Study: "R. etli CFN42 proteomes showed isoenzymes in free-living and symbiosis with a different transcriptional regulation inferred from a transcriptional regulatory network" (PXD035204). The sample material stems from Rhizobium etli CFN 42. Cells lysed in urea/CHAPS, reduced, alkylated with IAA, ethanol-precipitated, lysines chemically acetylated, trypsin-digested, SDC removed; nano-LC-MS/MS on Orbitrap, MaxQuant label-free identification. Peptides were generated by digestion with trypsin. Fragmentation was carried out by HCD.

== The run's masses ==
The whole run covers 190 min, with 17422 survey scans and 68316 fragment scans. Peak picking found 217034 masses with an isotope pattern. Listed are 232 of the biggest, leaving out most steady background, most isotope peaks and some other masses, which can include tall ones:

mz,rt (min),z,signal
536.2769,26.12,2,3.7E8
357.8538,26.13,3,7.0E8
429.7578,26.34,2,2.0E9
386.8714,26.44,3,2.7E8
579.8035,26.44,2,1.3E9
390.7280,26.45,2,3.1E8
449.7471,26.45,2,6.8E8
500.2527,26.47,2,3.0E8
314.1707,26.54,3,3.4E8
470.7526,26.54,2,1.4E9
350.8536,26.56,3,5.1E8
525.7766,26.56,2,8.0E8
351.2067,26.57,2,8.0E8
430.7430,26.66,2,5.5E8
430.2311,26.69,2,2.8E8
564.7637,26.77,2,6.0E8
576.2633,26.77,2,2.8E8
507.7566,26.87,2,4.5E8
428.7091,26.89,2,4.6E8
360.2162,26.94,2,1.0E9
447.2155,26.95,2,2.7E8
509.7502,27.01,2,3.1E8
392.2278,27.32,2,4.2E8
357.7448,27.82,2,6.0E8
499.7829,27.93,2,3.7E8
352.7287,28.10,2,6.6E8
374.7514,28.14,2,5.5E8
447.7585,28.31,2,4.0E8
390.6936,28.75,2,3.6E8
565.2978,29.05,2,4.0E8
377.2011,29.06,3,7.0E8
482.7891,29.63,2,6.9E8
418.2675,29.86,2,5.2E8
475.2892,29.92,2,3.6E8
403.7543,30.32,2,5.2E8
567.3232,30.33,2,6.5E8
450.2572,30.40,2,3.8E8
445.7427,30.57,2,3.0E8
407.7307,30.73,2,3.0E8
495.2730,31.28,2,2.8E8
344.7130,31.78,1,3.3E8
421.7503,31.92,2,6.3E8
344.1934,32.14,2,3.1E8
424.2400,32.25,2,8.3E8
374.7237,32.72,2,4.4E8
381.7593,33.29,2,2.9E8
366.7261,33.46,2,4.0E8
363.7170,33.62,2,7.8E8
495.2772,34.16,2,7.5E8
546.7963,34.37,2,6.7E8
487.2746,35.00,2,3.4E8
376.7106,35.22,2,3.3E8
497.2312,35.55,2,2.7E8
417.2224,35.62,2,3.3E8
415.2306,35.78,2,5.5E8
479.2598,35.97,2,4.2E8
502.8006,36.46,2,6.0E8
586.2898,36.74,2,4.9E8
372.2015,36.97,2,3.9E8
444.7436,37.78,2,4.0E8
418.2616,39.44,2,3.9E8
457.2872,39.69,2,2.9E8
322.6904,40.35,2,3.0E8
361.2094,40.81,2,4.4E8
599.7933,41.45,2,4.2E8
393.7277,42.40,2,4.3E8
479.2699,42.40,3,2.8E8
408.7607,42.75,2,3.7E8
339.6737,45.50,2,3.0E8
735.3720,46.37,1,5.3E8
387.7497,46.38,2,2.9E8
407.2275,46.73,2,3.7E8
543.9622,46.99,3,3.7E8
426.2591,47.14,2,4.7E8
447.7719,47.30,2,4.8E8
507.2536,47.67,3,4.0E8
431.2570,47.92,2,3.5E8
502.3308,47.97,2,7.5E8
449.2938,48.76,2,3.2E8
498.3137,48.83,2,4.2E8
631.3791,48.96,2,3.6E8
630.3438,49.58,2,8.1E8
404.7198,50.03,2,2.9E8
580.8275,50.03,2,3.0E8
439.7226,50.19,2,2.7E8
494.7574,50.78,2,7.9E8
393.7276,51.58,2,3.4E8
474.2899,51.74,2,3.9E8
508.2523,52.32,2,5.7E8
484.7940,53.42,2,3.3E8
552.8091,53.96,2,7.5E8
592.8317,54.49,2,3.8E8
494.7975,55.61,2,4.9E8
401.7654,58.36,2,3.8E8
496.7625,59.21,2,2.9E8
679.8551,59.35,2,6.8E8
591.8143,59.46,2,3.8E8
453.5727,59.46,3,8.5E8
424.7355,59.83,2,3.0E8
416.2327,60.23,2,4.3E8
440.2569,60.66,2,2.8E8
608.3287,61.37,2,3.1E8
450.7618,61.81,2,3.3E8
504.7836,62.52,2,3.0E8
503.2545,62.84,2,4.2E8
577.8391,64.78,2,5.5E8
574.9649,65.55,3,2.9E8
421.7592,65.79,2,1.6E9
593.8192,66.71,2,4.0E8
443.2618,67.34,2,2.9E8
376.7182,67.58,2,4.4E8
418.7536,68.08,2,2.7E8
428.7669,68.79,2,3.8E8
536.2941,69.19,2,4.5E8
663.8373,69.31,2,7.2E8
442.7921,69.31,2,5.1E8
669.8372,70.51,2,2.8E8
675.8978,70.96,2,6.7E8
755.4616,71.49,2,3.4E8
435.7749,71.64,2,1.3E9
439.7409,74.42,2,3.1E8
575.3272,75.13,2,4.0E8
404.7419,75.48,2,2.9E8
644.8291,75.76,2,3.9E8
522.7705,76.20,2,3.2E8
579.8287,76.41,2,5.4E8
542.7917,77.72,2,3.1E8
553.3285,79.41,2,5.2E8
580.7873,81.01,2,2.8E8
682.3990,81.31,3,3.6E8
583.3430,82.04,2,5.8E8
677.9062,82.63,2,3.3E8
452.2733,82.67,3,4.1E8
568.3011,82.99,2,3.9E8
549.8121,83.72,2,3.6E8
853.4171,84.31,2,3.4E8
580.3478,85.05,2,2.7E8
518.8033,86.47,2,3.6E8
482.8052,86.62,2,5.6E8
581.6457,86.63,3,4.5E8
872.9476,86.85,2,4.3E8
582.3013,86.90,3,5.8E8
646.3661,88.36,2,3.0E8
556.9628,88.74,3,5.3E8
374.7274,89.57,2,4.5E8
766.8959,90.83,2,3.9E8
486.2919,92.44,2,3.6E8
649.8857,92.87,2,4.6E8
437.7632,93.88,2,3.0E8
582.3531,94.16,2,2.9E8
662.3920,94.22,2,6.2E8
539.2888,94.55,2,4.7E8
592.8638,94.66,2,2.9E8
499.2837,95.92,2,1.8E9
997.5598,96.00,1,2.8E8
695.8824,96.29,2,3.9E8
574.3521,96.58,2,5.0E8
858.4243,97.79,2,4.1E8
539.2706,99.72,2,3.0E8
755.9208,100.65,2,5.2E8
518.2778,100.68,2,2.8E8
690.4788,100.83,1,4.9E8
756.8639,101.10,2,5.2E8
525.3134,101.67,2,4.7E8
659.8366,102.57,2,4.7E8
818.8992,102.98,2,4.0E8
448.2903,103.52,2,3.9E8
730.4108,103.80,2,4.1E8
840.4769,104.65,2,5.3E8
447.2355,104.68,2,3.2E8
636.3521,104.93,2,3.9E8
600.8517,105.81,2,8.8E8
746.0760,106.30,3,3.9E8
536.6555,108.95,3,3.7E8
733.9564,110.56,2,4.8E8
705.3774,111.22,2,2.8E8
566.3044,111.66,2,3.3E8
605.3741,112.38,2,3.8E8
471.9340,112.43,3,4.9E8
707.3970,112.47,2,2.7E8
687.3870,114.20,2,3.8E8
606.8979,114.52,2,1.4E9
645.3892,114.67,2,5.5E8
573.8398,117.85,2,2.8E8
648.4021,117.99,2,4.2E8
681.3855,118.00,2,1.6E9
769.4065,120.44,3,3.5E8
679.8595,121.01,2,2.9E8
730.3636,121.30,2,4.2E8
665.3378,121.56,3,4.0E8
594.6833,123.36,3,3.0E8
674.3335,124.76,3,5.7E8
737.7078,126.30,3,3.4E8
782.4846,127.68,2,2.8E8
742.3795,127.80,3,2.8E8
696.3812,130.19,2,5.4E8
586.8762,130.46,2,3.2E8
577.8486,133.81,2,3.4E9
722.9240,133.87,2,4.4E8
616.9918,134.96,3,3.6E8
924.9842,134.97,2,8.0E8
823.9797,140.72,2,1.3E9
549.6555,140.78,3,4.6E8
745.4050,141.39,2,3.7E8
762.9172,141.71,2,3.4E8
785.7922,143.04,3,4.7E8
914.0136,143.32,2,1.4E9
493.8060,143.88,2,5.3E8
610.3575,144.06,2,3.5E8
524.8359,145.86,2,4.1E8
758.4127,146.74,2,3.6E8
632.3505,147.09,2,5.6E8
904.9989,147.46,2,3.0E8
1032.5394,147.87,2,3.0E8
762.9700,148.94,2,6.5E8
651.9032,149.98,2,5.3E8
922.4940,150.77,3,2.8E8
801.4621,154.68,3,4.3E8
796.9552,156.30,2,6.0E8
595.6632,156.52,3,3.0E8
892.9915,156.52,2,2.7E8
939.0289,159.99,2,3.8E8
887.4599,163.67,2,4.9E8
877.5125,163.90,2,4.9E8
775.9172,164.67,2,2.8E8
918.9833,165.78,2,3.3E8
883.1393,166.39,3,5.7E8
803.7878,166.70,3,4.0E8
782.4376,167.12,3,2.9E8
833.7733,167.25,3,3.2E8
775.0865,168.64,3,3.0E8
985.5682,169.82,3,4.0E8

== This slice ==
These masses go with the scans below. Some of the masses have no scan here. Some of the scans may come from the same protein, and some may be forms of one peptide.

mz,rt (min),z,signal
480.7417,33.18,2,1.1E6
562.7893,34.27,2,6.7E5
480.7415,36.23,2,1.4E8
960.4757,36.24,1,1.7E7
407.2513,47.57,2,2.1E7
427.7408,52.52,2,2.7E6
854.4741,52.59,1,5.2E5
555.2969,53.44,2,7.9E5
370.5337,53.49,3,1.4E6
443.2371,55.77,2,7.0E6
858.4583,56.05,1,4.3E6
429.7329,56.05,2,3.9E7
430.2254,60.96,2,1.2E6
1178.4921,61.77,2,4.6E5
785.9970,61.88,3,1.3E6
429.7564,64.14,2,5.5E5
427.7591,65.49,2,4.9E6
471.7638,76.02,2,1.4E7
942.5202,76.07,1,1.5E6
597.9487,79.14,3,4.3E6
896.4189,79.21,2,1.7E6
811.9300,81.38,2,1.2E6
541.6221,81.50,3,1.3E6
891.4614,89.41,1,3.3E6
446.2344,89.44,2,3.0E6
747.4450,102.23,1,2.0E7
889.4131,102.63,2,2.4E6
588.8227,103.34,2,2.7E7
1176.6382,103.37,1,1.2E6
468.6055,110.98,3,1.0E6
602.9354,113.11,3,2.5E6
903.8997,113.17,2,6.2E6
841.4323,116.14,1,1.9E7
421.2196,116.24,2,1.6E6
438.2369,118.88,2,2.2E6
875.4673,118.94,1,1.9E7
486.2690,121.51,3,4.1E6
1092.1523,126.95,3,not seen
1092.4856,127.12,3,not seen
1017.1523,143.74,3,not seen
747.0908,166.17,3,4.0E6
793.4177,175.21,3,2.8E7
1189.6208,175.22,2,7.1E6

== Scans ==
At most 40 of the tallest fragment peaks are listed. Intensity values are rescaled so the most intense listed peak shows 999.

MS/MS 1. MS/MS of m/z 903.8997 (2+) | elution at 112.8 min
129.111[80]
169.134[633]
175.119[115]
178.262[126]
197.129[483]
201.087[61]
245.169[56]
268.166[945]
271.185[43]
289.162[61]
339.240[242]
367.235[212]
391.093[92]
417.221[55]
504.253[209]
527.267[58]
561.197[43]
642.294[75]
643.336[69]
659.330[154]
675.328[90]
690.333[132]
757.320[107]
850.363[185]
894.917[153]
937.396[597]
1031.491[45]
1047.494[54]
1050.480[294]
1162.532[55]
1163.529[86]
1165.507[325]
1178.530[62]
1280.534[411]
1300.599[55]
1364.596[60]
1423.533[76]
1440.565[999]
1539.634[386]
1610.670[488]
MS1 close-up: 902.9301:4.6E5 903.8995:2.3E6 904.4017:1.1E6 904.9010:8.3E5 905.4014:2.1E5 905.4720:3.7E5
Top candidate: PVAVC[Carbamidomethyl]DDISC[Carbamidomethyl]WSQNR
Conf.: firm
From: Peptidoglycan-associated lipoprotein (omp2, Q2K4L9)
Assignments:
y1	175.12
y2	289.16
y3	417.22
y4	504.25
y5	690.33
y6	850.36
y7	937.40
y8	1050.48
y9	1165.51
y10	1280.53
y11	1440.57
y12	1539.63
y13	1610.67
b2	197.13
b3	268.17
b4	367.24
b5	527.27
b6	642.29
b7	757.32
y11-NH3	1423.53
a2	169.13
a4	339.24
int(C[Carbamidomethyl]DD)	391.09

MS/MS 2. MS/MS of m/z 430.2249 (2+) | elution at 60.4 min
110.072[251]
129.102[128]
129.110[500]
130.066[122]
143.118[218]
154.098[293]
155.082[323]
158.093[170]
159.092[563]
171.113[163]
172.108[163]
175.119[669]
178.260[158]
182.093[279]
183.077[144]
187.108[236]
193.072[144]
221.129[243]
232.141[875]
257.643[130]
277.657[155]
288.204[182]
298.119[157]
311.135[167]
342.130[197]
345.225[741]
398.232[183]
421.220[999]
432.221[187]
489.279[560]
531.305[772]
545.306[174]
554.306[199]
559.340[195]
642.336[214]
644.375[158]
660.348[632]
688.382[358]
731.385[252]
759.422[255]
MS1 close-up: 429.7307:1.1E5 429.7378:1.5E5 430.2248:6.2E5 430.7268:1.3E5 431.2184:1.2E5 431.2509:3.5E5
Top candidate: QAQ[Deamidated]WLGR
Conf.: firm
From: Peptidoglycan-associated lipoprotein (omp2, Q2K4L9)
Assignments:
y1	175.12
y2	232.14
y3	345.23
y4	531.31
y5	660.35
y6	731.39
y1-NH3	158.09
y4-NH3²⁺	257.64
b2-H2O	182.09
b2-NH3	183.08
b3-H2O	311.14
a2	172.11
prec-H2O²⁺	421.22
int(LG-CO)	143.12
int(LG)	171.11
immonium W	159.09

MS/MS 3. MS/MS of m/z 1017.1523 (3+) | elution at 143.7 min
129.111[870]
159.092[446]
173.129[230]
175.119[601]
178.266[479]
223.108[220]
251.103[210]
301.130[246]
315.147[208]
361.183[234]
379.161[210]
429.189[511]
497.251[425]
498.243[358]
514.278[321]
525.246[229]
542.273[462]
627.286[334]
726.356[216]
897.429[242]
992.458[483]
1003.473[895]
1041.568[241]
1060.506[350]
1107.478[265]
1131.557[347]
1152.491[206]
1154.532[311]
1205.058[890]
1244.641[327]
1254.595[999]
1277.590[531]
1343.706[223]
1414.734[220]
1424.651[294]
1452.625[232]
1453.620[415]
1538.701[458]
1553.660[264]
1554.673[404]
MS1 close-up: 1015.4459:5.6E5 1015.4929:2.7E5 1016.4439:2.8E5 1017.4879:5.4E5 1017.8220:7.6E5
Top candidate: AGWNIVTTSNPDAALNFGLDEHVEHGER
Conf.: firm
From: Nitrilotriacetate monooxygenase protein, component A (ntaA, Q2K248)
Assignments:
y1	175.12
y3	361.18
y4	498.24
y5	627.29
y6	726.36
y8	992.46
y9	1107.48
y11	1277.59
y12	1424.65
y13	1538.70
y16²⁺	897.43
y18²⁺	1003.47
y21²⁺	1154.53
y22²⁺	1205.06
y23²⁺	1254.60
b3	315.15
b4	429.19
b5	542.27
b5-NH3	525.25
a5	514.28
int(WN)	301.13
immonium W	159.09

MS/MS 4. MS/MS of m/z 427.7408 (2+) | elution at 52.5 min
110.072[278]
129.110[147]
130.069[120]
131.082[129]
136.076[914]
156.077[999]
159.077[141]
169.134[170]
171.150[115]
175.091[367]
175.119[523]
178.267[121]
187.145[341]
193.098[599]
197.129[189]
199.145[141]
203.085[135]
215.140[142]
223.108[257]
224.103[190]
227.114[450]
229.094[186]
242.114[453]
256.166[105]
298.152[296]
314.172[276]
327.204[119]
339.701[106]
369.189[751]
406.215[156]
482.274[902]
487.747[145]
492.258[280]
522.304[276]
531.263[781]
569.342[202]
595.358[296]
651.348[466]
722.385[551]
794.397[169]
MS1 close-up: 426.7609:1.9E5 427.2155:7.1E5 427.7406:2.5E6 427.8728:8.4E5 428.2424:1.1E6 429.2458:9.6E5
Top candidate: ASTLIAAAH
Conf.: firm
From: Probable farnesyl diphosphate synthase (ispA, Q2K331)
Assignments:
y1	156.08
y2	227.11
y3	298.15
y4	369.19
y5	482.27
y6	595.36
b2	159.08
y7-H2O²⁺	339.70
b3-H2O	242.11
a2	131.08
int(IAA)	256.17
int(IAAA)	327.20
immonium H	110.07

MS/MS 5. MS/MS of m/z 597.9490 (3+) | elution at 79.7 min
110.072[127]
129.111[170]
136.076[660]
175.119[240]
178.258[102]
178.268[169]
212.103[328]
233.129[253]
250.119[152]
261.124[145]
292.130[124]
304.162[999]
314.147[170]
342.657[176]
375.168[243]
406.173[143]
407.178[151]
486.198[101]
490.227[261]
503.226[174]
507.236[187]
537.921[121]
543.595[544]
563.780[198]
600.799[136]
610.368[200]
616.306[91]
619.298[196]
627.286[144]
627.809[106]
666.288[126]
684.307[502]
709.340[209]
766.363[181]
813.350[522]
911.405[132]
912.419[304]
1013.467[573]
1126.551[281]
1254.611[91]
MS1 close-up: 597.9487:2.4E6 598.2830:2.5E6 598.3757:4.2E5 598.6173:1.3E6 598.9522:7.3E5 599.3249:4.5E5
Top candidate: YPNYQITVEGHADER
Conf.: firm
From: Peptidoglycan-associated lipoprotein (omp2, Q2K4L9)
Assignments:
y1	175.12
y2	304.16
y4	490.23
y5	627.29
y5²⁺	314.15
y6	684.31
y6²⁺	342.66
y7	813.35
y7²⁺	407.18
y8	912.42
y9	1013.47
y9²⁺	507.24
y10	1126.55
y10²⁺	563.78
y11	1254.61
y11²⁺	627.81
y12²⁺	709.34
y13²⁺	766.36
y14³⁺	543.60
b2	261.12
b3	375.17
b5	666.29
y11-NH3²⁺	619.30
a2	233.13
int(PN)	212.10
int(YQ)	292.13
int(NYQ)	406.17
int(PNYQ)	503.23
int(PNYQI)	616.31
immonium H	110.07
immonium Y	136.08

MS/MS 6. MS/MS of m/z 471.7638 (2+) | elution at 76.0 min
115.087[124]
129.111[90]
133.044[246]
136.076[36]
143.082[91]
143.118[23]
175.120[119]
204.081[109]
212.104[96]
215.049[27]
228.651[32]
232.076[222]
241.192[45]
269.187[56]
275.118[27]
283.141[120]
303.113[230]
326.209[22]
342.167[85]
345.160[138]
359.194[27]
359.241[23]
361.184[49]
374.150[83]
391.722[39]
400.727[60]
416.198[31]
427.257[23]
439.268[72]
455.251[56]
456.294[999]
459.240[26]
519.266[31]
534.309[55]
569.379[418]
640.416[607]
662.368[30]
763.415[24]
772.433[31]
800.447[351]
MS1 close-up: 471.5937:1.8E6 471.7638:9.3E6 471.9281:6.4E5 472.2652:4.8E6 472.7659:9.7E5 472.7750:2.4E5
Top candidate: AAC[Carbamidomethyl]ALPALR
Conf.: firm
From: Indole-3-glycerol phosphate synthase (trpC, Q2K879)
Assignments:
y1	175.12
y3	359.24
y4	456.29
y4²⁺	228.65
y5	569.38
y6	640.42
y7	800.45
y7²⁺	400.73
b2	143.08
b3	303.11
b4	374.15
y4-NH3	439.27
a2	115.09
a3	275.12
int(AC[Carbamidomethyl]-CO)	204.08
int(AC[Carbamidomethyl])	232.08
int(C[Carbamidomethyl]AL)	345.16
int(AC[Carbamidomethyl]AL)	416.20
immonium C(cam)	133.04

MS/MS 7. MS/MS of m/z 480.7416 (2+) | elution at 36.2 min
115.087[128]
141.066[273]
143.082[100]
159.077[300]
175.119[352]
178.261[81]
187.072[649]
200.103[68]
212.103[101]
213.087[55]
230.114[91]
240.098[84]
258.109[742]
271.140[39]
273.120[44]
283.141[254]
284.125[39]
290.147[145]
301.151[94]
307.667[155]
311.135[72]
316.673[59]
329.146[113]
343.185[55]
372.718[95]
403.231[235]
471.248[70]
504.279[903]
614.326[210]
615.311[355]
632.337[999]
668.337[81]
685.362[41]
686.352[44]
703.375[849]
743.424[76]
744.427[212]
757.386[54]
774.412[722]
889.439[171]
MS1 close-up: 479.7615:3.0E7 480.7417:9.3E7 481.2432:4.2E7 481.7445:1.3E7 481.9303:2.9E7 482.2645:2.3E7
Top candidate: ADAAQTLDR
Conf.: firm
From: Peptidoglycan-associated lipoprotein (omp2, Q2K4L9)
Assignments:
y1	175.12
y2	290.15
y3	403.23
y4	504.28
y5	632.34
y5²⁺	316.67
y6	703.38
y7	774.41
y8	889.44
b2	187.07
b3	258.11
b4	329.15
y2-NH3	273.12
y5-H2O	614.33
y5-NH3	615.31
y5-H2O²⁺	307.67
y6-H2O	685.36
y6-NH3	686.35
y6-H2O²⁺	343.19
y7-NH3	757.39
b3-H2O	240.10
b4-H2O	311.14
a2	159.08
a3	230.11
a4	301.15
int(AA-CO)	115.09
int(AA)	143.08
int(AQ)	200.10
int(AAQ)	271.14

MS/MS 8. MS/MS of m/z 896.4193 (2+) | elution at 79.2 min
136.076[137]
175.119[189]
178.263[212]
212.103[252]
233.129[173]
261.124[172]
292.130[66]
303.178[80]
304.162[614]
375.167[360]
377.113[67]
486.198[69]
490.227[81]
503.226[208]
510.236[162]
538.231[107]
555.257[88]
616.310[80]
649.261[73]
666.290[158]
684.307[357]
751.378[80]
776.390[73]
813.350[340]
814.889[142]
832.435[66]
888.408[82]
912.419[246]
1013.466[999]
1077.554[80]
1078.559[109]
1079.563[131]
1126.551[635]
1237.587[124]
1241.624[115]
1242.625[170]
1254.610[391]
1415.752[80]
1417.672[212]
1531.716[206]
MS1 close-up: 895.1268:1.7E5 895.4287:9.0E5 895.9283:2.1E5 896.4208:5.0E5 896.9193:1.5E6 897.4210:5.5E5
The same neutral mass as scan 5, at another charge. Shared peaks include that scan's y2, y4, y6, y7, y8, y9, y10 and y11.
Top candidate: YPNYQITVEGHADER
Conf.: firm
From: Peptidoglycan-associated lipoprotein (omp2, Q2K4L9)
Assignments:
y1	175.12
y2	304.16
y4	490.23
y6	684.31
y7	813.35
y8	912.42
y9	1013.47
y10	1126.55
y11	1254.61
y12	1417.67
y13	1531.72
y14²⁺	814.89
b2	261.12
b3	375.17
b4	538.23
b5	666.29
y11-NH3	1237.59
b5-NH3	649.26
a2	233.13
a4	510.24
int(PN)	212.10
int(YQ)	292.13
int(PNYQ)	503.23
int(PNYQI)	616.31
immonium Y	136.08

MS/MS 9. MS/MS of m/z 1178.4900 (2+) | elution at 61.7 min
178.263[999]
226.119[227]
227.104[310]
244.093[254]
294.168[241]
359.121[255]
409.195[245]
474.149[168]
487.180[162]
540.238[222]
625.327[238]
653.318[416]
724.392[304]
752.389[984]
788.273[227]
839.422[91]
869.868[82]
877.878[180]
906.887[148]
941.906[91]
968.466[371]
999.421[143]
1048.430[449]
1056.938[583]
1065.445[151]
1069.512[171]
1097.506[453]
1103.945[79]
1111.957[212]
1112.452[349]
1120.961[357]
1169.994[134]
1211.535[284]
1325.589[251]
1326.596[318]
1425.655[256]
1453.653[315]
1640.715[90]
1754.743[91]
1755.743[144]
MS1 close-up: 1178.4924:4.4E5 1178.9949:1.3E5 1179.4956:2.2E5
Top candidate: HRDMIVSEENNQGEDGADDQP
Conf.: firm
From: GTPase Obg (obg, Q2K2X6)
Assignments:
b2	294.17
b3	409.20
b4	540.24
b5	653.32
b6	752.39
b7	839.42
b8	968.47
b9	1097.51
b11	1325.59
b12	1453.65
b15	1754.74
b15²⁺	877.88
b17²⁺	941.91
b18²⁺	999.42
b19²⁺	1056.94
b20²⁺	1120.96
y2-H2O	226.12
y2-NH3	227.10
b20-H2O²⁺	1111.96
b20-NH3²⁺	1112.45
a5	625.33
a6	724.39
a9	1069.51
a12	1425.66
int(EN)	244.09
int(DDQ)	359.12
int(EENN)	487.18
b11 isotope	1326.60
b15 isotope	1755.74

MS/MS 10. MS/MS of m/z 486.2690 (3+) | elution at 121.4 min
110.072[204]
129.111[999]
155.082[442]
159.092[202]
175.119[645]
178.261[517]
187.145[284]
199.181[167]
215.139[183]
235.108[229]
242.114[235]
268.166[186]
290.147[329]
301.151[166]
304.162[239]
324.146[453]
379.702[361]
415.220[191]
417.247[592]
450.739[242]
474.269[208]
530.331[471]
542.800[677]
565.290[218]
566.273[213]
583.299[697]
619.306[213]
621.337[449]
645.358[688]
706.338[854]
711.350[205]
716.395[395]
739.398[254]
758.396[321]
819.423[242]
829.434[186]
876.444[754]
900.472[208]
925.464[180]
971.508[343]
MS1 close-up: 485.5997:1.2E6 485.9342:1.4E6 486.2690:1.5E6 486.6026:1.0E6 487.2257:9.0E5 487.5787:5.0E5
Compared with scan 4, the neutral mass is about 602.32 Da heavier. Shifted by that mass: that scan's y1 to 758.40 (y6 here), y2 to 829.43 (y7 here), y3 to 900.47 (y8 here), y4 to 971.51 (y9 here).
Top candidate: ASTLIAAAHFIADR
Conf.: firm
From: Probable farnesyl diphosphate synthase (ispA, Q2K331)
Assignments:
y1	175.12
y2	290.15
y4	474.27
y5	621.34
y6	758.40
y6²⁺	379.70
y7	829.43
y7²⁺	415.22
y8	900.47
y8²⁺	450.74
y9	971.51
y10²⁺	542.80
b3-H2O	242.11
immonium H	110.07

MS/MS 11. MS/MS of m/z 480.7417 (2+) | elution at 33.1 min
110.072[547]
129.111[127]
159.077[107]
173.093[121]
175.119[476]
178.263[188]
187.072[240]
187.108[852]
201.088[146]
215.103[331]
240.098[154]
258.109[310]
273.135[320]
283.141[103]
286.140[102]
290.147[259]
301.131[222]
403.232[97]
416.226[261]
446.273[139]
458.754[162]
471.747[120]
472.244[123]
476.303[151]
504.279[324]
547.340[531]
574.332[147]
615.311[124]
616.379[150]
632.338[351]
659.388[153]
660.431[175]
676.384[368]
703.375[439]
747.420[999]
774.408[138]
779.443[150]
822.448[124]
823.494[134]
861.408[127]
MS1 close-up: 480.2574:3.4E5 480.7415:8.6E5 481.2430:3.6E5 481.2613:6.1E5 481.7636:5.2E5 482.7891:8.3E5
The same precursor as scan 7, but 3 min earlier. The peaks in common include that scan's b3, y1, y2, y3, y4, y5, y6 and y7.
Top candidate: ADAAQTLDR
Conf.: firm
From: Peptidoglycan-associated lipoprotein (omp2, Q2K4L9)
Assignments:
y1	175.12
y2	290.15
y3	403.23
y4	504.28
y5	632.34
y6	703.38
y7	774.41
b2	187.07
b3	258.11
y5-NH3	615.31
b3-H2O	240.10
a2	159.08

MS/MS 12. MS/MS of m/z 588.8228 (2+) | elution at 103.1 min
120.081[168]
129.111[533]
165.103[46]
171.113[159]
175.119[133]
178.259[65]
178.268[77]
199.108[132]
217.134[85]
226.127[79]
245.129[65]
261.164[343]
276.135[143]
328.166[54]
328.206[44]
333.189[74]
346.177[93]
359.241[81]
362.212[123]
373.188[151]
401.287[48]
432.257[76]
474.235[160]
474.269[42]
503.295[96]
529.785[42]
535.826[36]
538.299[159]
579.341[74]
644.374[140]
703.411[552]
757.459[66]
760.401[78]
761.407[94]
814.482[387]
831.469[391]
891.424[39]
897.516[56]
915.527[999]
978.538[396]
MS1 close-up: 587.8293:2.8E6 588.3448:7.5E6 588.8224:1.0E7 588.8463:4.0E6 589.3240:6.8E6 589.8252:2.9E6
Top candidate: TPFQISAVTGR
Conf.: firm
From: GTPase Obg (obg, Q2K2X6)
Assignments:
y1	175.12
y3	333.19
y4	432.26
y5	503.30
y7	703.41
y8	831.47
y9	978.54
y10²⁺	538.30
b2	199.11
b3	346.18
b4	474.24
y10-NH3²⁺	529.79
b3-H2O	328.17
a2	171.11
int(PF-CO)	217.13
int(PF)	245.13
int(FQ)	276.14
int(PFQ)	373.19
immonium F	120.08

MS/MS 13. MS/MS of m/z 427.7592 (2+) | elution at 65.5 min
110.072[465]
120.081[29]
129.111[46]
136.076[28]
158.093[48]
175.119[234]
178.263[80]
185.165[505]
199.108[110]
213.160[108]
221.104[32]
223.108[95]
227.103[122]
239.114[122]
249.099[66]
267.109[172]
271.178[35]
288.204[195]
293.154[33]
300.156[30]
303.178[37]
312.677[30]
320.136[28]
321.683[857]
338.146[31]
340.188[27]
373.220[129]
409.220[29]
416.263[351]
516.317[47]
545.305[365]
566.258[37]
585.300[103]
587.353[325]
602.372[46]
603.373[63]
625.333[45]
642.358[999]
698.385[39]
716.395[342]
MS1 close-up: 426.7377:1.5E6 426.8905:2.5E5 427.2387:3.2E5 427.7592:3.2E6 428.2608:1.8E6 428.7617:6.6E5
Top candidate: LVPELQR
Conf.: firm
From: Nitrilotriacetate monooxygenase protein, component A (ntaA, Q2K248)
Assignments:
y1	175.12
y2	303.18
y3	416.26
y4	545.31
y5	642.36
y5²⁺	321.68
b2	213.16
y1-NH3	158.09
y5-NH3	625.33
y5-H2O²⁺	312.68
a2	185.17
int(PE-CO)	199.11
int(PE)	227.10
int(PEL)	340.19

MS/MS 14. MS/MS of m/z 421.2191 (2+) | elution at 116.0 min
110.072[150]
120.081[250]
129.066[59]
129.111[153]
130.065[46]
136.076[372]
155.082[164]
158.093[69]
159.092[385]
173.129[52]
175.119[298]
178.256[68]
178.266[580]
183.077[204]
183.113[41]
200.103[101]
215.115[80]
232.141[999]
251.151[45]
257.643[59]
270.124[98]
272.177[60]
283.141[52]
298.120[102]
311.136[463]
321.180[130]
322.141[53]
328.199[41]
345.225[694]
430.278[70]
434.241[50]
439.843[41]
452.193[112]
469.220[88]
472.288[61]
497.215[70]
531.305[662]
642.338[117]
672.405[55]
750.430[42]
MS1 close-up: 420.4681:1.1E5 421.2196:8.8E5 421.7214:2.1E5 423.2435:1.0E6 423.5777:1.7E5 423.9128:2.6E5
Relative to scan 2, the neutral mass is about 18.01 Da lighter. Shared peaks include scan 2's y1, y2, y3 and y4.
Top candidate: [Gln->pyro-Glu]-QAQWLGR
Conf.: firm
From: Peptidoglycan-associated lipoprotein (omp2, Q2K4L9)
Assignments:
y1	175.12
y2	232.14
y3	345.23
y4	531.31
b2	183.08
b3	311.14
b4	497.22
y1-NH3	158.09
y2-NH3	215.12
y3-NH3	328.20
y4-NH3²⁺	257.64
y5-NH3	642.34
a2	155.08
a3	283.14
a4	469.22
int(AQ)	200.10
immonium W	159.09

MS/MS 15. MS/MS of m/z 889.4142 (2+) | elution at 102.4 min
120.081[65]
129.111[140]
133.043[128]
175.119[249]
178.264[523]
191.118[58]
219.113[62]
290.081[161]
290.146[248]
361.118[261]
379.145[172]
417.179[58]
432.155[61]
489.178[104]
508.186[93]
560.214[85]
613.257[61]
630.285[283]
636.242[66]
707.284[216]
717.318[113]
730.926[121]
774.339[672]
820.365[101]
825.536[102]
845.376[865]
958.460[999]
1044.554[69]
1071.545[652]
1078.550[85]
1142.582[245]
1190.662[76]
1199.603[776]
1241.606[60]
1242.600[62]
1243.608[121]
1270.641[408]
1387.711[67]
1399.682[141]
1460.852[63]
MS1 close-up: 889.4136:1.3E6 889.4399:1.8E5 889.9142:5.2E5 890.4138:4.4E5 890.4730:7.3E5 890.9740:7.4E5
Top candidate: FAC[Carbamidomethyl]EAGAIIAGSPQDDR
Conf.: fair
Alternatives: FAC[Carbamidomethyl]EAGAILAGSPQDDR, speculative
From: Probable farnesyl diphosphate synthase (ispA, Q2K331)
Assignments, assuming the first:
y1	175.12
y2	290.15
y5	630.29
y6	717.32
y7	774.34
y8	845.38
y9	958.46
y10	1071.55
y11	1142.58
y12	1199.60
y13	1270.64
y14	1399.68
b2	219.11
b3	379.15
b4	508.19
b6	636.24
b7	707.28
b8	820.37
y5-NH3	613.26
a2	191.12
int(C[Carbamidomethyl]E)	290.08
int(AC[Carbamidomethyl]E)	361.12
int(AC[Carbamidomethyl]EA)	432.16
immonium F	120.08
immonium C(cam)	133.04

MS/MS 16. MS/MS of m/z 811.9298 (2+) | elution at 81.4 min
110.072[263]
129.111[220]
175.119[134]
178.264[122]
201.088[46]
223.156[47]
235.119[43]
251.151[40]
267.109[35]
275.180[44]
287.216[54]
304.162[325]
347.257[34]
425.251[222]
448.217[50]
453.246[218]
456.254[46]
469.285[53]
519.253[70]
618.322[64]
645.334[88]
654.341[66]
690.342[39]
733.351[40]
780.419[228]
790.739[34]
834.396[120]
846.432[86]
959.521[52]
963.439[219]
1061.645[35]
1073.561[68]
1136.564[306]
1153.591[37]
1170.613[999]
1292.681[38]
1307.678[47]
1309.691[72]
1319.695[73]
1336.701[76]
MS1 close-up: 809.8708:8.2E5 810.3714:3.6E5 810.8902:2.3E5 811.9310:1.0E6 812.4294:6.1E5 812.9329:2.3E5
Top candidate: TTLHPNLGVATVDER
Conf.: firm
From: GTPase Obg (obg, Q2K2X6)
Assignments:
y1	175.12
y2	304.16
y6	690.34
y8	846.43
y9	959.52
y10	1073.56
y11	1170.61
y12	1307.68
y12²⁺	654.34
b4	453.25
b13	1319.70
y11-NH3	1153.59
y12-H2O²⁺	645.33
a4	425.25
int(LH-CO)	223.16
int(HP)	235.12
int(LH)	251.15
immonium H	110.07

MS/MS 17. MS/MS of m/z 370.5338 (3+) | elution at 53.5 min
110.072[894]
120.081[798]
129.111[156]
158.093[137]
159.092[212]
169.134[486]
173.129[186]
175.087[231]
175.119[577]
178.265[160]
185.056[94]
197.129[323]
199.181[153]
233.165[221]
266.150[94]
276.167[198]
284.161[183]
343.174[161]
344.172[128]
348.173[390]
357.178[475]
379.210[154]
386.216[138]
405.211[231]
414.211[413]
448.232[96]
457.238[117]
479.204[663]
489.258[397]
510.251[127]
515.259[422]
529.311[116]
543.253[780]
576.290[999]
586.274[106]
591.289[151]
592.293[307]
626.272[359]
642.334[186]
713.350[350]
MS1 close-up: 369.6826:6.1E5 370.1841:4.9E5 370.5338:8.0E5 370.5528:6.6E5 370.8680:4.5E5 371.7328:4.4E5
Top candidate: PVSLHSGAWR
Conf.: firm
From: Nitrilotriacetate monooxygenase protein, component A (ntaA, Q2K248)
Assignments:
y1	175.12
y4	489.26
y5	576.29
y6	713.35
y6²⁺	357.18
y8²⁺	457.24
b2	197.13
b3	284.16
y1-NH3	158.09
y2-NH3	344.17
y6-H2O²⁺	348.17
y7-NH3²⁺	405.21
y8-H2O²⁺	448.23
b3-H2O	266.15
a2	169.13
immonium H	110.07
immonium W	159.09

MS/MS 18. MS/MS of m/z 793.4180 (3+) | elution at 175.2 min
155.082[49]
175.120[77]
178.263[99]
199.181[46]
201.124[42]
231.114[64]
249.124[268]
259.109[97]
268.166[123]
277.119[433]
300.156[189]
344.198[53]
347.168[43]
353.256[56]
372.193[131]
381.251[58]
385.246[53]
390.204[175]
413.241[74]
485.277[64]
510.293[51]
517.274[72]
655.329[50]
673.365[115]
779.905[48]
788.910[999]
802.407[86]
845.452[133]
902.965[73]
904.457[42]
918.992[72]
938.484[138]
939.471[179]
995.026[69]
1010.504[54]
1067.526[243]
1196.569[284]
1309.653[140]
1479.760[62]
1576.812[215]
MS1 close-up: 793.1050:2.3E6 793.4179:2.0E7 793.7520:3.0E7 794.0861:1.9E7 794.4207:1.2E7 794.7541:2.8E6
Top candidate: EFILADIPGLIEGAHEGVGIGDR
Conf.: firm
From: GTPase Obg (obg, Q2K2X6)
Assignments:
y1	175.12
y3	347.17
y5	517.27
y7	673.37
y8	802.41
y9	939.47
y10	1010.50
y11	1067.53
y12	1196.57
y13	1309.65
y13²⁺	655.33
y15	1479.76
y17²⁺	845.45
y18²⁺	902.97
y19²⁺	938.48
y20²⁺	995.03
b2	277.12
b3	390.20
b2-H2O	259.11
b3-H2O	372.19
b4-H2O	485.28
a2	249.12
int(PG)	155.08
int(IPG)	268.17
int(LAD)	300.16
int(IPGL)	381.25
int(ILAD)	413.24
int(PGLIE)	510.29

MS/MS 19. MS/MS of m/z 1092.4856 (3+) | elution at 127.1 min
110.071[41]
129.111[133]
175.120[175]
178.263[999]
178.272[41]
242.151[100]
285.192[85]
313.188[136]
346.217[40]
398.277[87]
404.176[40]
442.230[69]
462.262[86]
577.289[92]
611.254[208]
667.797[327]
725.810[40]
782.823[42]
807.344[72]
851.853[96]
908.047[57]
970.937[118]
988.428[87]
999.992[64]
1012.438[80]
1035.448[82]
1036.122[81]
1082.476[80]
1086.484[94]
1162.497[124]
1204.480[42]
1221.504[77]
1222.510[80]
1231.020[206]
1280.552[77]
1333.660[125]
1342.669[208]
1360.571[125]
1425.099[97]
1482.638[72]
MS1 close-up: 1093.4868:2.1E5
Top candidate: IGAALEC[Carbamidomethyl]VHC[Carbamidomethyl]YSLVHDDLPAMDDDDMRR at M+1
Conf.: firm
From: Probable farnesyl diphosphate synthase (ispA, Q2K331)
Assignments:
y1	175.12
y3	462.26
y4	577.29
y6	807.34
y6²⁺	404.18
y10	1221.50
y10²⁺	611.25
y11²⁺	667.80
y13²⁺	782.82
y18²⁺	1082.48
y19²⁺	1162.50
y20²⁺	1231.02
y21²⁺	1280.55
y22²⁺	1360.57
y23²⁺	1425.10
y26³⁺	1035.45
b3	242.15
b4	313.19
b17²⁺	970.94
y10-NH3	1204.48
y20-NH3²⁺	1222.51
a4	285.19
prec-NH3³⁺	1086.48
immonium H	110.07

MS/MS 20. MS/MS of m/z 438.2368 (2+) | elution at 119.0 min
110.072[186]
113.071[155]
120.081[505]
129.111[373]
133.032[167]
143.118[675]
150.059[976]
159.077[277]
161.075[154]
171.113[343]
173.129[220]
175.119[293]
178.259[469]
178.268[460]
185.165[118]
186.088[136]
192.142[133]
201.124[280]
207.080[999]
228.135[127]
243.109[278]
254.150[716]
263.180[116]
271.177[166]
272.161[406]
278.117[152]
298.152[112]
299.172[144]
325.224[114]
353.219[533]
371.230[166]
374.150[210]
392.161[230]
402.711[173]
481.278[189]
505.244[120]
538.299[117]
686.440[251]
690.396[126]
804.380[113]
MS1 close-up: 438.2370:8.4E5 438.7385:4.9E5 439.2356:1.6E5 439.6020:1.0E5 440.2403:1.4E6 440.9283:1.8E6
Top candidate: AVTVLGGAGM
Conf.: firm
From: Peptidoglycan-associated lipoprotein (omp2, Q2K4L9)
Assignments:
y1	150.06
y2	207.08
y3	278.12
y5	392.16
y6	505.24
b2	171.11
b3	272.16
b4	371.23
b3-H2O	254.15
b4-H2O	353.22
a2	143.12
int(VT-CO)	173.13
int(GGA)	186.09
int(VT)	201.12
int(LGG)	228.14
int(GGAG)	243.11
int(LGGA)	299.17

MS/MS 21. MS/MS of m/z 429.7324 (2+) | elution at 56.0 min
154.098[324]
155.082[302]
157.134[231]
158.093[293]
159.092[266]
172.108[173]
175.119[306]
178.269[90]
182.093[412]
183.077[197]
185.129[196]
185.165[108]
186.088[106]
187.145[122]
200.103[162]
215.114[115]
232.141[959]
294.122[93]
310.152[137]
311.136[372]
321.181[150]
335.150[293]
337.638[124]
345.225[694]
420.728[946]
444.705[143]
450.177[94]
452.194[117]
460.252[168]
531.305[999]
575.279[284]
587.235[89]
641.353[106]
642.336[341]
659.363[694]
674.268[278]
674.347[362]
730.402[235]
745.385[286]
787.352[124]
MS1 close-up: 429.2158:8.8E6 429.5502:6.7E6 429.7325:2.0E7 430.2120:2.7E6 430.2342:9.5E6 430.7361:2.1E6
Relative to scan 2, this peptide measures about 0.99 Da lighter. The peaks in common include scan 2's y1, y2, y3 and y4. Shifted by that mass: that scan's y5 to 659.36, y6 to 730.40.
Top candidate: QAQWLGR
Conf.: firm
From: Peptidoglycan-associated lipoprotein (omp2, Q2K4L9)
Assignments:
y1	175.12
y2	232.14
y3	345.23
y4	531.31
y5	659.36
y6	730.40
b2	200.10
y1-NH3	158.09
y2-NH3	215.11
y5-NH3	642.34
b2-H2O	182.09
b2-NH3	183.08
b3-H2O	310.15
b3-NH3	311.14
a2	172.11
prec-H2O²⁺	420.73
immonium W	159.09
Probably co-isolated: NALVTLSHDC[Carbamidomethyl]R [z=3] - b2 186.09, y2 335.15, y3 450.18, y4 587.24, y5 674.27, y6 787.35

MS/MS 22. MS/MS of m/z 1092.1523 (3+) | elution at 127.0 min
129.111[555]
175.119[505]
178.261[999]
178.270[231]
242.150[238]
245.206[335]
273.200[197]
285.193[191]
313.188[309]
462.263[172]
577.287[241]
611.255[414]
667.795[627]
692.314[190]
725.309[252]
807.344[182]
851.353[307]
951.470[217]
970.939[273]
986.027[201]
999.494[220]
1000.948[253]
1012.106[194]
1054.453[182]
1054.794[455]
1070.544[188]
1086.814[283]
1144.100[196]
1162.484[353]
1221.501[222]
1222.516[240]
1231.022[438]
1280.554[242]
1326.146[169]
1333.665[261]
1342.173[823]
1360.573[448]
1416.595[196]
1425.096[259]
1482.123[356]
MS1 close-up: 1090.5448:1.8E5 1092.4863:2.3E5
Top candidate: IGAALEC[Carbamidomethyl]VHC[Carbamidomethyl]YSLVHDDLPAMDDDDMRR
Conf.: firm
From: Probable farnesyl diphosphate synthase (ispA, Q2K331)
Assignments:
y1	175.12
y3	462.26
y4	577.29
y5	692.31
y6	807.34
y10	1221.50
y10²⁺	611.26
y11²⁺	667.80
y12²⁺	725.31
y14²⁺	851.35
y17²⁺	1000.95
y19²⁺	1162.48
y20²⁺	1231.02
y21²⁺	1280.55
y22²⁺	1360.57
y23²⁺	1425.10
y27³⁺	1054.45
b3	242.15
b4	313.19
b9	951.47
b17²⁺	970.94
y20-NH3²⁺	1222.52
a4	285.19
y27³⁺ isotope	1054.79

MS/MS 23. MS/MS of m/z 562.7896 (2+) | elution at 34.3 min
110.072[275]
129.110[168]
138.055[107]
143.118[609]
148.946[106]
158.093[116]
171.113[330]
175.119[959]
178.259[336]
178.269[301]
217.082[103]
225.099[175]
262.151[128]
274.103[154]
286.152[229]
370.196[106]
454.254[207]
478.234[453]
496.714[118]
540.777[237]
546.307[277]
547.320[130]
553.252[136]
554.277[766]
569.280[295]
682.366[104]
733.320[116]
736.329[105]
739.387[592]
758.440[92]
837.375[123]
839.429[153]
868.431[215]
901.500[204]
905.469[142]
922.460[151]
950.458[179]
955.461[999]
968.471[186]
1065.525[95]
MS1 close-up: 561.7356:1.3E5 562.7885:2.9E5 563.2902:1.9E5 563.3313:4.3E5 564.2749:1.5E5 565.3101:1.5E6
Top candidate: REYEGTTLR
Conf.: firm
From: Nitrilotriacetate monooxygenase protein, component A (ntaA, Q2K248)
Assignments:
y1	175.12
y5	547.32
y7	839.43
y8	968.47
b2	286.15
b6	736.33
b7	837.38
b8	950.46
y1-NH3	158.09
a8	922.46
prec-NH3²⁺	554.28

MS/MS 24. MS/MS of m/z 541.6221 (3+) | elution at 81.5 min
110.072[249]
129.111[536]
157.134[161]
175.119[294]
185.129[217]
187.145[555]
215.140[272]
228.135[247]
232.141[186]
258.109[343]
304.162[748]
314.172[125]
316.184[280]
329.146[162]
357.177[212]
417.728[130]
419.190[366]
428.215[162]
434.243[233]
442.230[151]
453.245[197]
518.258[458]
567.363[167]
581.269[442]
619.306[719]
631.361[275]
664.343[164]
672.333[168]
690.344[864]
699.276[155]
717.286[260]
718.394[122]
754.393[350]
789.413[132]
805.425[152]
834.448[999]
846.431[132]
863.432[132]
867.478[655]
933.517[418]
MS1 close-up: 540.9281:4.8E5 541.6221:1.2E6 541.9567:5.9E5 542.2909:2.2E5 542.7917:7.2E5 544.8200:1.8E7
The same neutral mass as scan 16, at another charge and at about the same time. Recurring here: scan 16's b4, y1, y2, y6 and y8.
Top candidate: TTLHPNLGVATVDER
Conf.: firm
From: GTPase Obg (obg, Q2K2X6)
Assignments:
y1	175.12
y2	304.16
y3	419.19
y4	518.26
y5	619.31
y6	690.34
y7	789.41
y8	846.43
b3	316.18
b4	453.25
b6	664.34
b8	834.45
b8²⁺	417.73
b9	933.52
y6-H2O	672.33
int(TL-CO)	187.15
int(TL)	215.14
int(NL)	228.14
immonium H	110.07

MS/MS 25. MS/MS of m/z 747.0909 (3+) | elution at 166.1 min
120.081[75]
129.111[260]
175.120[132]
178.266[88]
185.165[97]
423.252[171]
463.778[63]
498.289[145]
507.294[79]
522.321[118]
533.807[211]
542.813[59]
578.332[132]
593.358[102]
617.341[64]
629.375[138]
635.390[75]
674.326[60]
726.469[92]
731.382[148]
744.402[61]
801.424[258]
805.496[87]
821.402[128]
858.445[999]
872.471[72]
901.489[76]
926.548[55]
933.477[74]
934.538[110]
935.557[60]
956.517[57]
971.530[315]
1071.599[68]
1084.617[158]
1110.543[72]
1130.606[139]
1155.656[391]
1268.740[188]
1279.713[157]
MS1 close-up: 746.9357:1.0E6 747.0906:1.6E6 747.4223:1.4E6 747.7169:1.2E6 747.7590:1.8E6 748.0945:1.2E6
Top candidate: LRPFLVAESAALLGGDAQAALR
Conf.: firm
From: Probable farnesyl diphosphate synthase (ispA, Q2K331)
Assignments:
y1	175.12
y6	629.38
y7	744.40
y8	801.42
y9	858.45
y10	971.53
b6	726.47
b8	926.55
b8²⁺	463.78
b9²⁺	507.29
b10	1084.62
b10²⁺	542.81
b11	1155.66
b11²⁺	578.33
b12	1268.74
b9-H2O²⁺	498.29
b10-H2O²⁺	533.81
immonium F	120.08

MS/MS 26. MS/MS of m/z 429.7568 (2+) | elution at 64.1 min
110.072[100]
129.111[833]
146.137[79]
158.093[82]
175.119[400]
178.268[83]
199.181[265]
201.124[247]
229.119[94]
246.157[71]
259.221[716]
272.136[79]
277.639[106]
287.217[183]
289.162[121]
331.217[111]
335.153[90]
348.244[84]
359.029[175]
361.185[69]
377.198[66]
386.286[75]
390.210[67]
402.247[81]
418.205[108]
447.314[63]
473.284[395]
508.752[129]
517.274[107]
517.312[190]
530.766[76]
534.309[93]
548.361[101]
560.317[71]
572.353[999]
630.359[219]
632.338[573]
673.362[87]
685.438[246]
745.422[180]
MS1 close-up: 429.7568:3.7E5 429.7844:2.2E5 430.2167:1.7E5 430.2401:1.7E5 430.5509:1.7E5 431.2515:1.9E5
Top candidate: ILDTLQR
Conf.: fair
Alternatives: LLDTIQR, speculative
From: Probable transcriptional regulator protein, AsnC family (RHE_CH02762, Q2K6K5)
Assignments, assuming the first:
y1	175.12
y4	517.31
y5	632.34
y6	745.42
y1-NH3	158.09
a2	199.18

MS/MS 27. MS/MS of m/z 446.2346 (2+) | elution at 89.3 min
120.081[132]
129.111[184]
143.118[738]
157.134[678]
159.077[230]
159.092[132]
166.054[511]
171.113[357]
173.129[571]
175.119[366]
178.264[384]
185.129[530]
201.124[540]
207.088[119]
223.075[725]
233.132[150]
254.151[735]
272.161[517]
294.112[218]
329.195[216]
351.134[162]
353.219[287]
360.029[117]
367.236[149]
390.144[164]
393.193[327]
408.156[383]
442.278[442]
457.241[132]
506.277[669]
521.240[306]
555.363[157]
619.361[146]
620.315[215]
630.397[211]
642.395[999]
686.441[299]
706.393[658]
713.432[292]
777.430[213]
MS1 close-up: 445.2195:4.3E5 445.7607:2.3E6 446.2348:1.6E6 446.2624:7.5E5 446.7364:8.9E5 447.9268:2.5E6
Relative to scan 20, the neutral mass is about 16.00 Da heavier. Shared peaks include that scan's b2 and b3. Moved by the same mass: scan 20's y1 to 166.05, y2 to 223.08, y3 to 294.11, y5 to 408.16, y6 to 521.24.
Top candidate: AVTVLGGAGM[Oxidation]
Conf.: firm
From: Peptidoglycan-associated lipoprotein (omp2, Q2K4L9)
Assignments:
y1	166.05
y2	223.08
y3	294.11
y4	351.13
y5	408.16
y6	521.24
y7	620.32
b2	171.11
b3	272.16
y2-CH4SO	159.08
y6-CH4SO	457.24
b3-H2O	254.15
b4-H2O	353.22
a2	143.12
Probably co-isolated: LASIIAM[Oxidation]R [z=2] - y1 175.12, b2 185.13, y3 393.19, y4 506.28, y5 619.36, y6 706.39, y7 777.43

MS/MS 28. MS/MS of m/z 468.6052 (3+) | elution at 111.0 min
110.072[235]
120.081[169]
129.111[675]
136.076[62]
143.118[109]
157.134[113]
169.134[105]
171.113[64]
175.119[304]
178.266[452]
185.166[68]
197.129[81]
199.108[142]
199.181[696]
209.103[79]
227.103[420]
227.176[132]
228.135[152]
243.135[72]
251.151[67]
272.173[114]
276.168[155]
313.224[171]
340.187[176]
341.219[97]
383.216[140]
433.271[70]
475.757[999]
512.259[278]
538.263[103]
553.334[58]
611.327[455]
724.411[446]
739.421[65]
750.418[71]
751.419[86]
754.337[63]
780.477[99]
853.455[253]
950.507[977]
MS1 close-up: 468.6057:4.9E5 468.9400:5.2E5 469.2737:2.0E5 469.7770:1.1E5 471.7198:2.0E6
Top candidate: IIGGIPEIVEAHR
Conf.: firm
From: Probable transcriptional regulator protein, AsnC family (RHE_CH02762, Q2K6K5)
Assignments:
y1	175.12
y3	383.22
y4	512.26
y5	611.33
y6	724.41
y7	853.46
y8	950.51
y8²⁺	475.76
b2	227.18
b4	341.22
a2	199.18
a4	313.22
int(IG-CO)	143.12
int(IG)	171.11
int(PE-CO)	199.11
int(AH)	209.10
int(PE)	227.10
int(IGG)	228.14
int(EI)	243.14
int(IPE)	340.19
immonium H	110.07

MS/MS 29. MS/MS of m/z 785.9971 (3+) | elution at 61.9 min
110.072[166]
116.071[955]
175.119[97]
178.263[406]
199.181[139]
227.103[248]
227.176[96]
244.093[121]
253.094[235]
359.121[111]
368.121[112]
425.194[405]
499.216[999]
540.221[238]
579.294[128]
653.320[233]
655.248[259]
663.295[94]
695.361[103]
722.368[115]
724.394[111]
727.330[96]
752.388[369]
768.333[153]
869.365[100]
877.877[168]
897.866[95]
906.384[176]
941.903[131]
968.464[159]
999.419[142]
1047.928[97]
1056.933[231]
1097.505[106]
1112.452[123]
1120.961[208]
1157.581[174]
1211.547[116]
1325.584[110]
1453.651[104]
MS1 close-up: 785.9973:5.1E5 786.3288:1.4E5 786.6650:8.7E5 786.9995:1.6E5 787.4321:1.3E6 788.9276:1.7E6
Same neutral mass as scan 9, in a different charge state and at about the same time. The peaks in common include scan 9's b9, b11, b12, b15²⁺, b17²⁺, b18²⁺, b19²⁺ and b20²⁺.
Top candidate: HRDMIVSEENNQGEDGADDQP
Conf.: firm
From: GTPase Obg (obg, Q2K2X6)
Assignments:
y1	116.07
b5	653.32
b6	752.39
b8	968.46
b9	1097.51
b10	1211.55
b11	1325.58
b11²⁺	663.30
b12	1453.65
b12²⁺	727.33
b15²⁺	877.88
b16²⁺	906.38
b17²⁺	941.90
b18²⁺	999.42
b19²⁺	1056.93
b20²⁺	1120.96
y2-NH3	227.10
b15-NH3²⁺	869.37
b16-NH3²⁺	897.87
b19-H2O²⁺	1047.93
b20-NH3²⁺	1112.45
a6	724.39
int(EN)	244.09
int(DDQ)	359.12
immonium H	110.07

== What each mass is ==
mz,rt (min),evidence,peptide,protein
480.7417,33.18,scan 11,ADAAQTLDR,omp2
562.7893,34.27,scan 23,REYEGTTLR,ntaA
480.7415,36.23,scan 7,ADAAQTLDR,omp2
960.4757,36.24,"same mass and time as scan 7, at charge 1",ADAAQTLDR,omp2
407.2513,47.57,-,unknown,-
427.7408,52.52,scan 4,ASTLIAAAH,ispA
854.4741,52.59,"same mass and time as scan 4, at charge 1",ASTLIAAAH,ispA
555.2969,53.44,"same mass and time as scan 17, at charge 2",PVSLHSGAWR,ntaA
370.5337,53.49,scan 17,PVSLHSGAWR,ntaA
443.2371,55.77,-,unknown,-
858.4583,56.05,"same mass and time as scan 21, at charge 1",QAQWLGR,omp2
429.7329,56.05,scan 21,QAQWLGR,omp2
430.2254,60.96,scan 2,QAQ[Deamidated]WLGR,omp2
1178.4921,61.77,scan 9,HRDMIVSEENNQGEDGADDQP,obg
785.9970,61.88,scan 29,HRDMIVSEENNQGEDGADDQP,obg
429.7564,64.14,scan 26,ILDTLQR (I or L uncertain),"Probable transcriptional regulator protein, AsnC family (Q2K6K5)"
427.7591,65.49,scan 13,LVPELQR,ntaA
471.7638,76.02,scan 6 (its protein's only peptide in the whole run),AAC[Carbamidomethyl]ALPALR,trpC (rests on one peptide)
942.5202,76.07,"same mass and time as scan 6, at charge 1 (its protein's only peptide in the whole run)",AAC[Carbamidomethyl]ALPALR,trpC (rests on one peptide)
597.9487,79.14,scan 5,YPNYQITVEGHADER,omp2
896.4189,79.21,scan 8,YPNYQITVEGHADER,omp2
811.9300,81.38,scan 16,TTLHPNLGVATVDER,obg
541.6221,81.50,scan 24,TTLHPNLGVATVDER,obg
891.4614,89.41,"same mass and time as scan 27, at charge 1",AVTVLGGAGM[Oxidation],omp2
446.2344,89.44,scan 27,AVTVLGGAGM[Oxidation],omp2
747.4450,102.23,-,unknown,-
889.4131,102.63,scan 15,FAC[Carbamidomethyl]EAGAIIAGSPQDDR (I or L uncertain),ispA
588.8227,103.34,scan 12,TPFQISAVTGR,obg
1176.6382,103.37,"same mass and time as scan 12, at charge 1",TPFQISAVTGR,obg
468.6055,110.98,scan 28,IIGGIPEIVEAHR,"Probable transcriptional regulator protein, AsnC family (Q2K6K5)"
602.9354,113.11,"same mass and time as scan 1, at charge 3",PVAVC[Carbamidomethyl]DDISC[Carbamidomethyl]WSQNR,omp2
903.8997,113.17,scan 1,PVAVC[Carbamidomethyl]DDISC[Carbamidomethyl]WSQNR,omp2
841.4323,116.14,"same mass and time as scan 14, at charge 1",[Gln->pyro-Glu]-QAQWLGR,omp2
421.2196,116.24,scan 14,[Gln->pyro-Glu]-QAQWLGR,omp2
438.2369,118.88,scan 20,AVTVLGGAGM,omp2
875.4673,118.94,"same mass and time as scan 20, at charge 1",AVTVLGGAGM,omp2
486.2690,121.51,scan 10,ASTLIAAAHFIADR,ispA
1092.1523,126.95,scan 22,IGAALEC[Carbamidomethyl]VHC[Carbamidomethyl]YSLVHDDLPAMDDDDMRR,ispA
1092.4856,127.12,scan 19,IGAALEC[Carbamidomethyl]VHC[Carbamidomethyl]YSLVHDDLPAMDDDDMRR at M+1,ispA
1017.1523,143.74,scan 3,AGWNIVTTSNPDAALNFGLDEHVEHGER,ntaA
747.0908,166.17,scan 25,LRPFLVAESAALLGGDAQAALR,ispA
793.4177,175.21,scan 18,EFILADIPGLIEGAHEGVGIGDR,obg
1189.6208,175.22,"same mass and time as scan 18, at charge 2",EFILADIPGLIEGAHEGVGIGDR,obg

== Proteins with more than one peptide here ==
- Scans 1, 2, 5, 7, 8, 11, 14, 20, 21 and 27: 5 peptides of Peptidoglycan-associated lipoprotein (omp2, Q2K4L9). These scans cover residues 82-112, 153-167 and 169-178 of its 178 residues.
- Scans 3, 13, 17 and 23: 4 peptides of Nitrilotriacetate monooxygenase protein, component A (ntaA, Q2K248). These scans cover residues 15-24, 126-153, 408-414 and 420-428 of its 445 residues.
- Scans 4, 10, 15, 19, 22 and 25: 5 peptides of Probable farnesyl diphosphate synthase (ispA, Q2K331). These scans cover residues 84-133, 224-240 and 316-329 of its 331 residues.
- Scans 9, 12, 16, 18, 24 and 29: 4 peptides of GTPase Obg (obg, Q2K2X6). These scans cover residues 192-229, 303-313 and 343-363 of its 363 residues.
- Scans 26 and 28: 2 peptides of Probable transcriptional regulator protein, AsnC family (RHE_CH02762, Q2K6K5). These scans cover residues 9-15 and 86-98 of its 154 residues.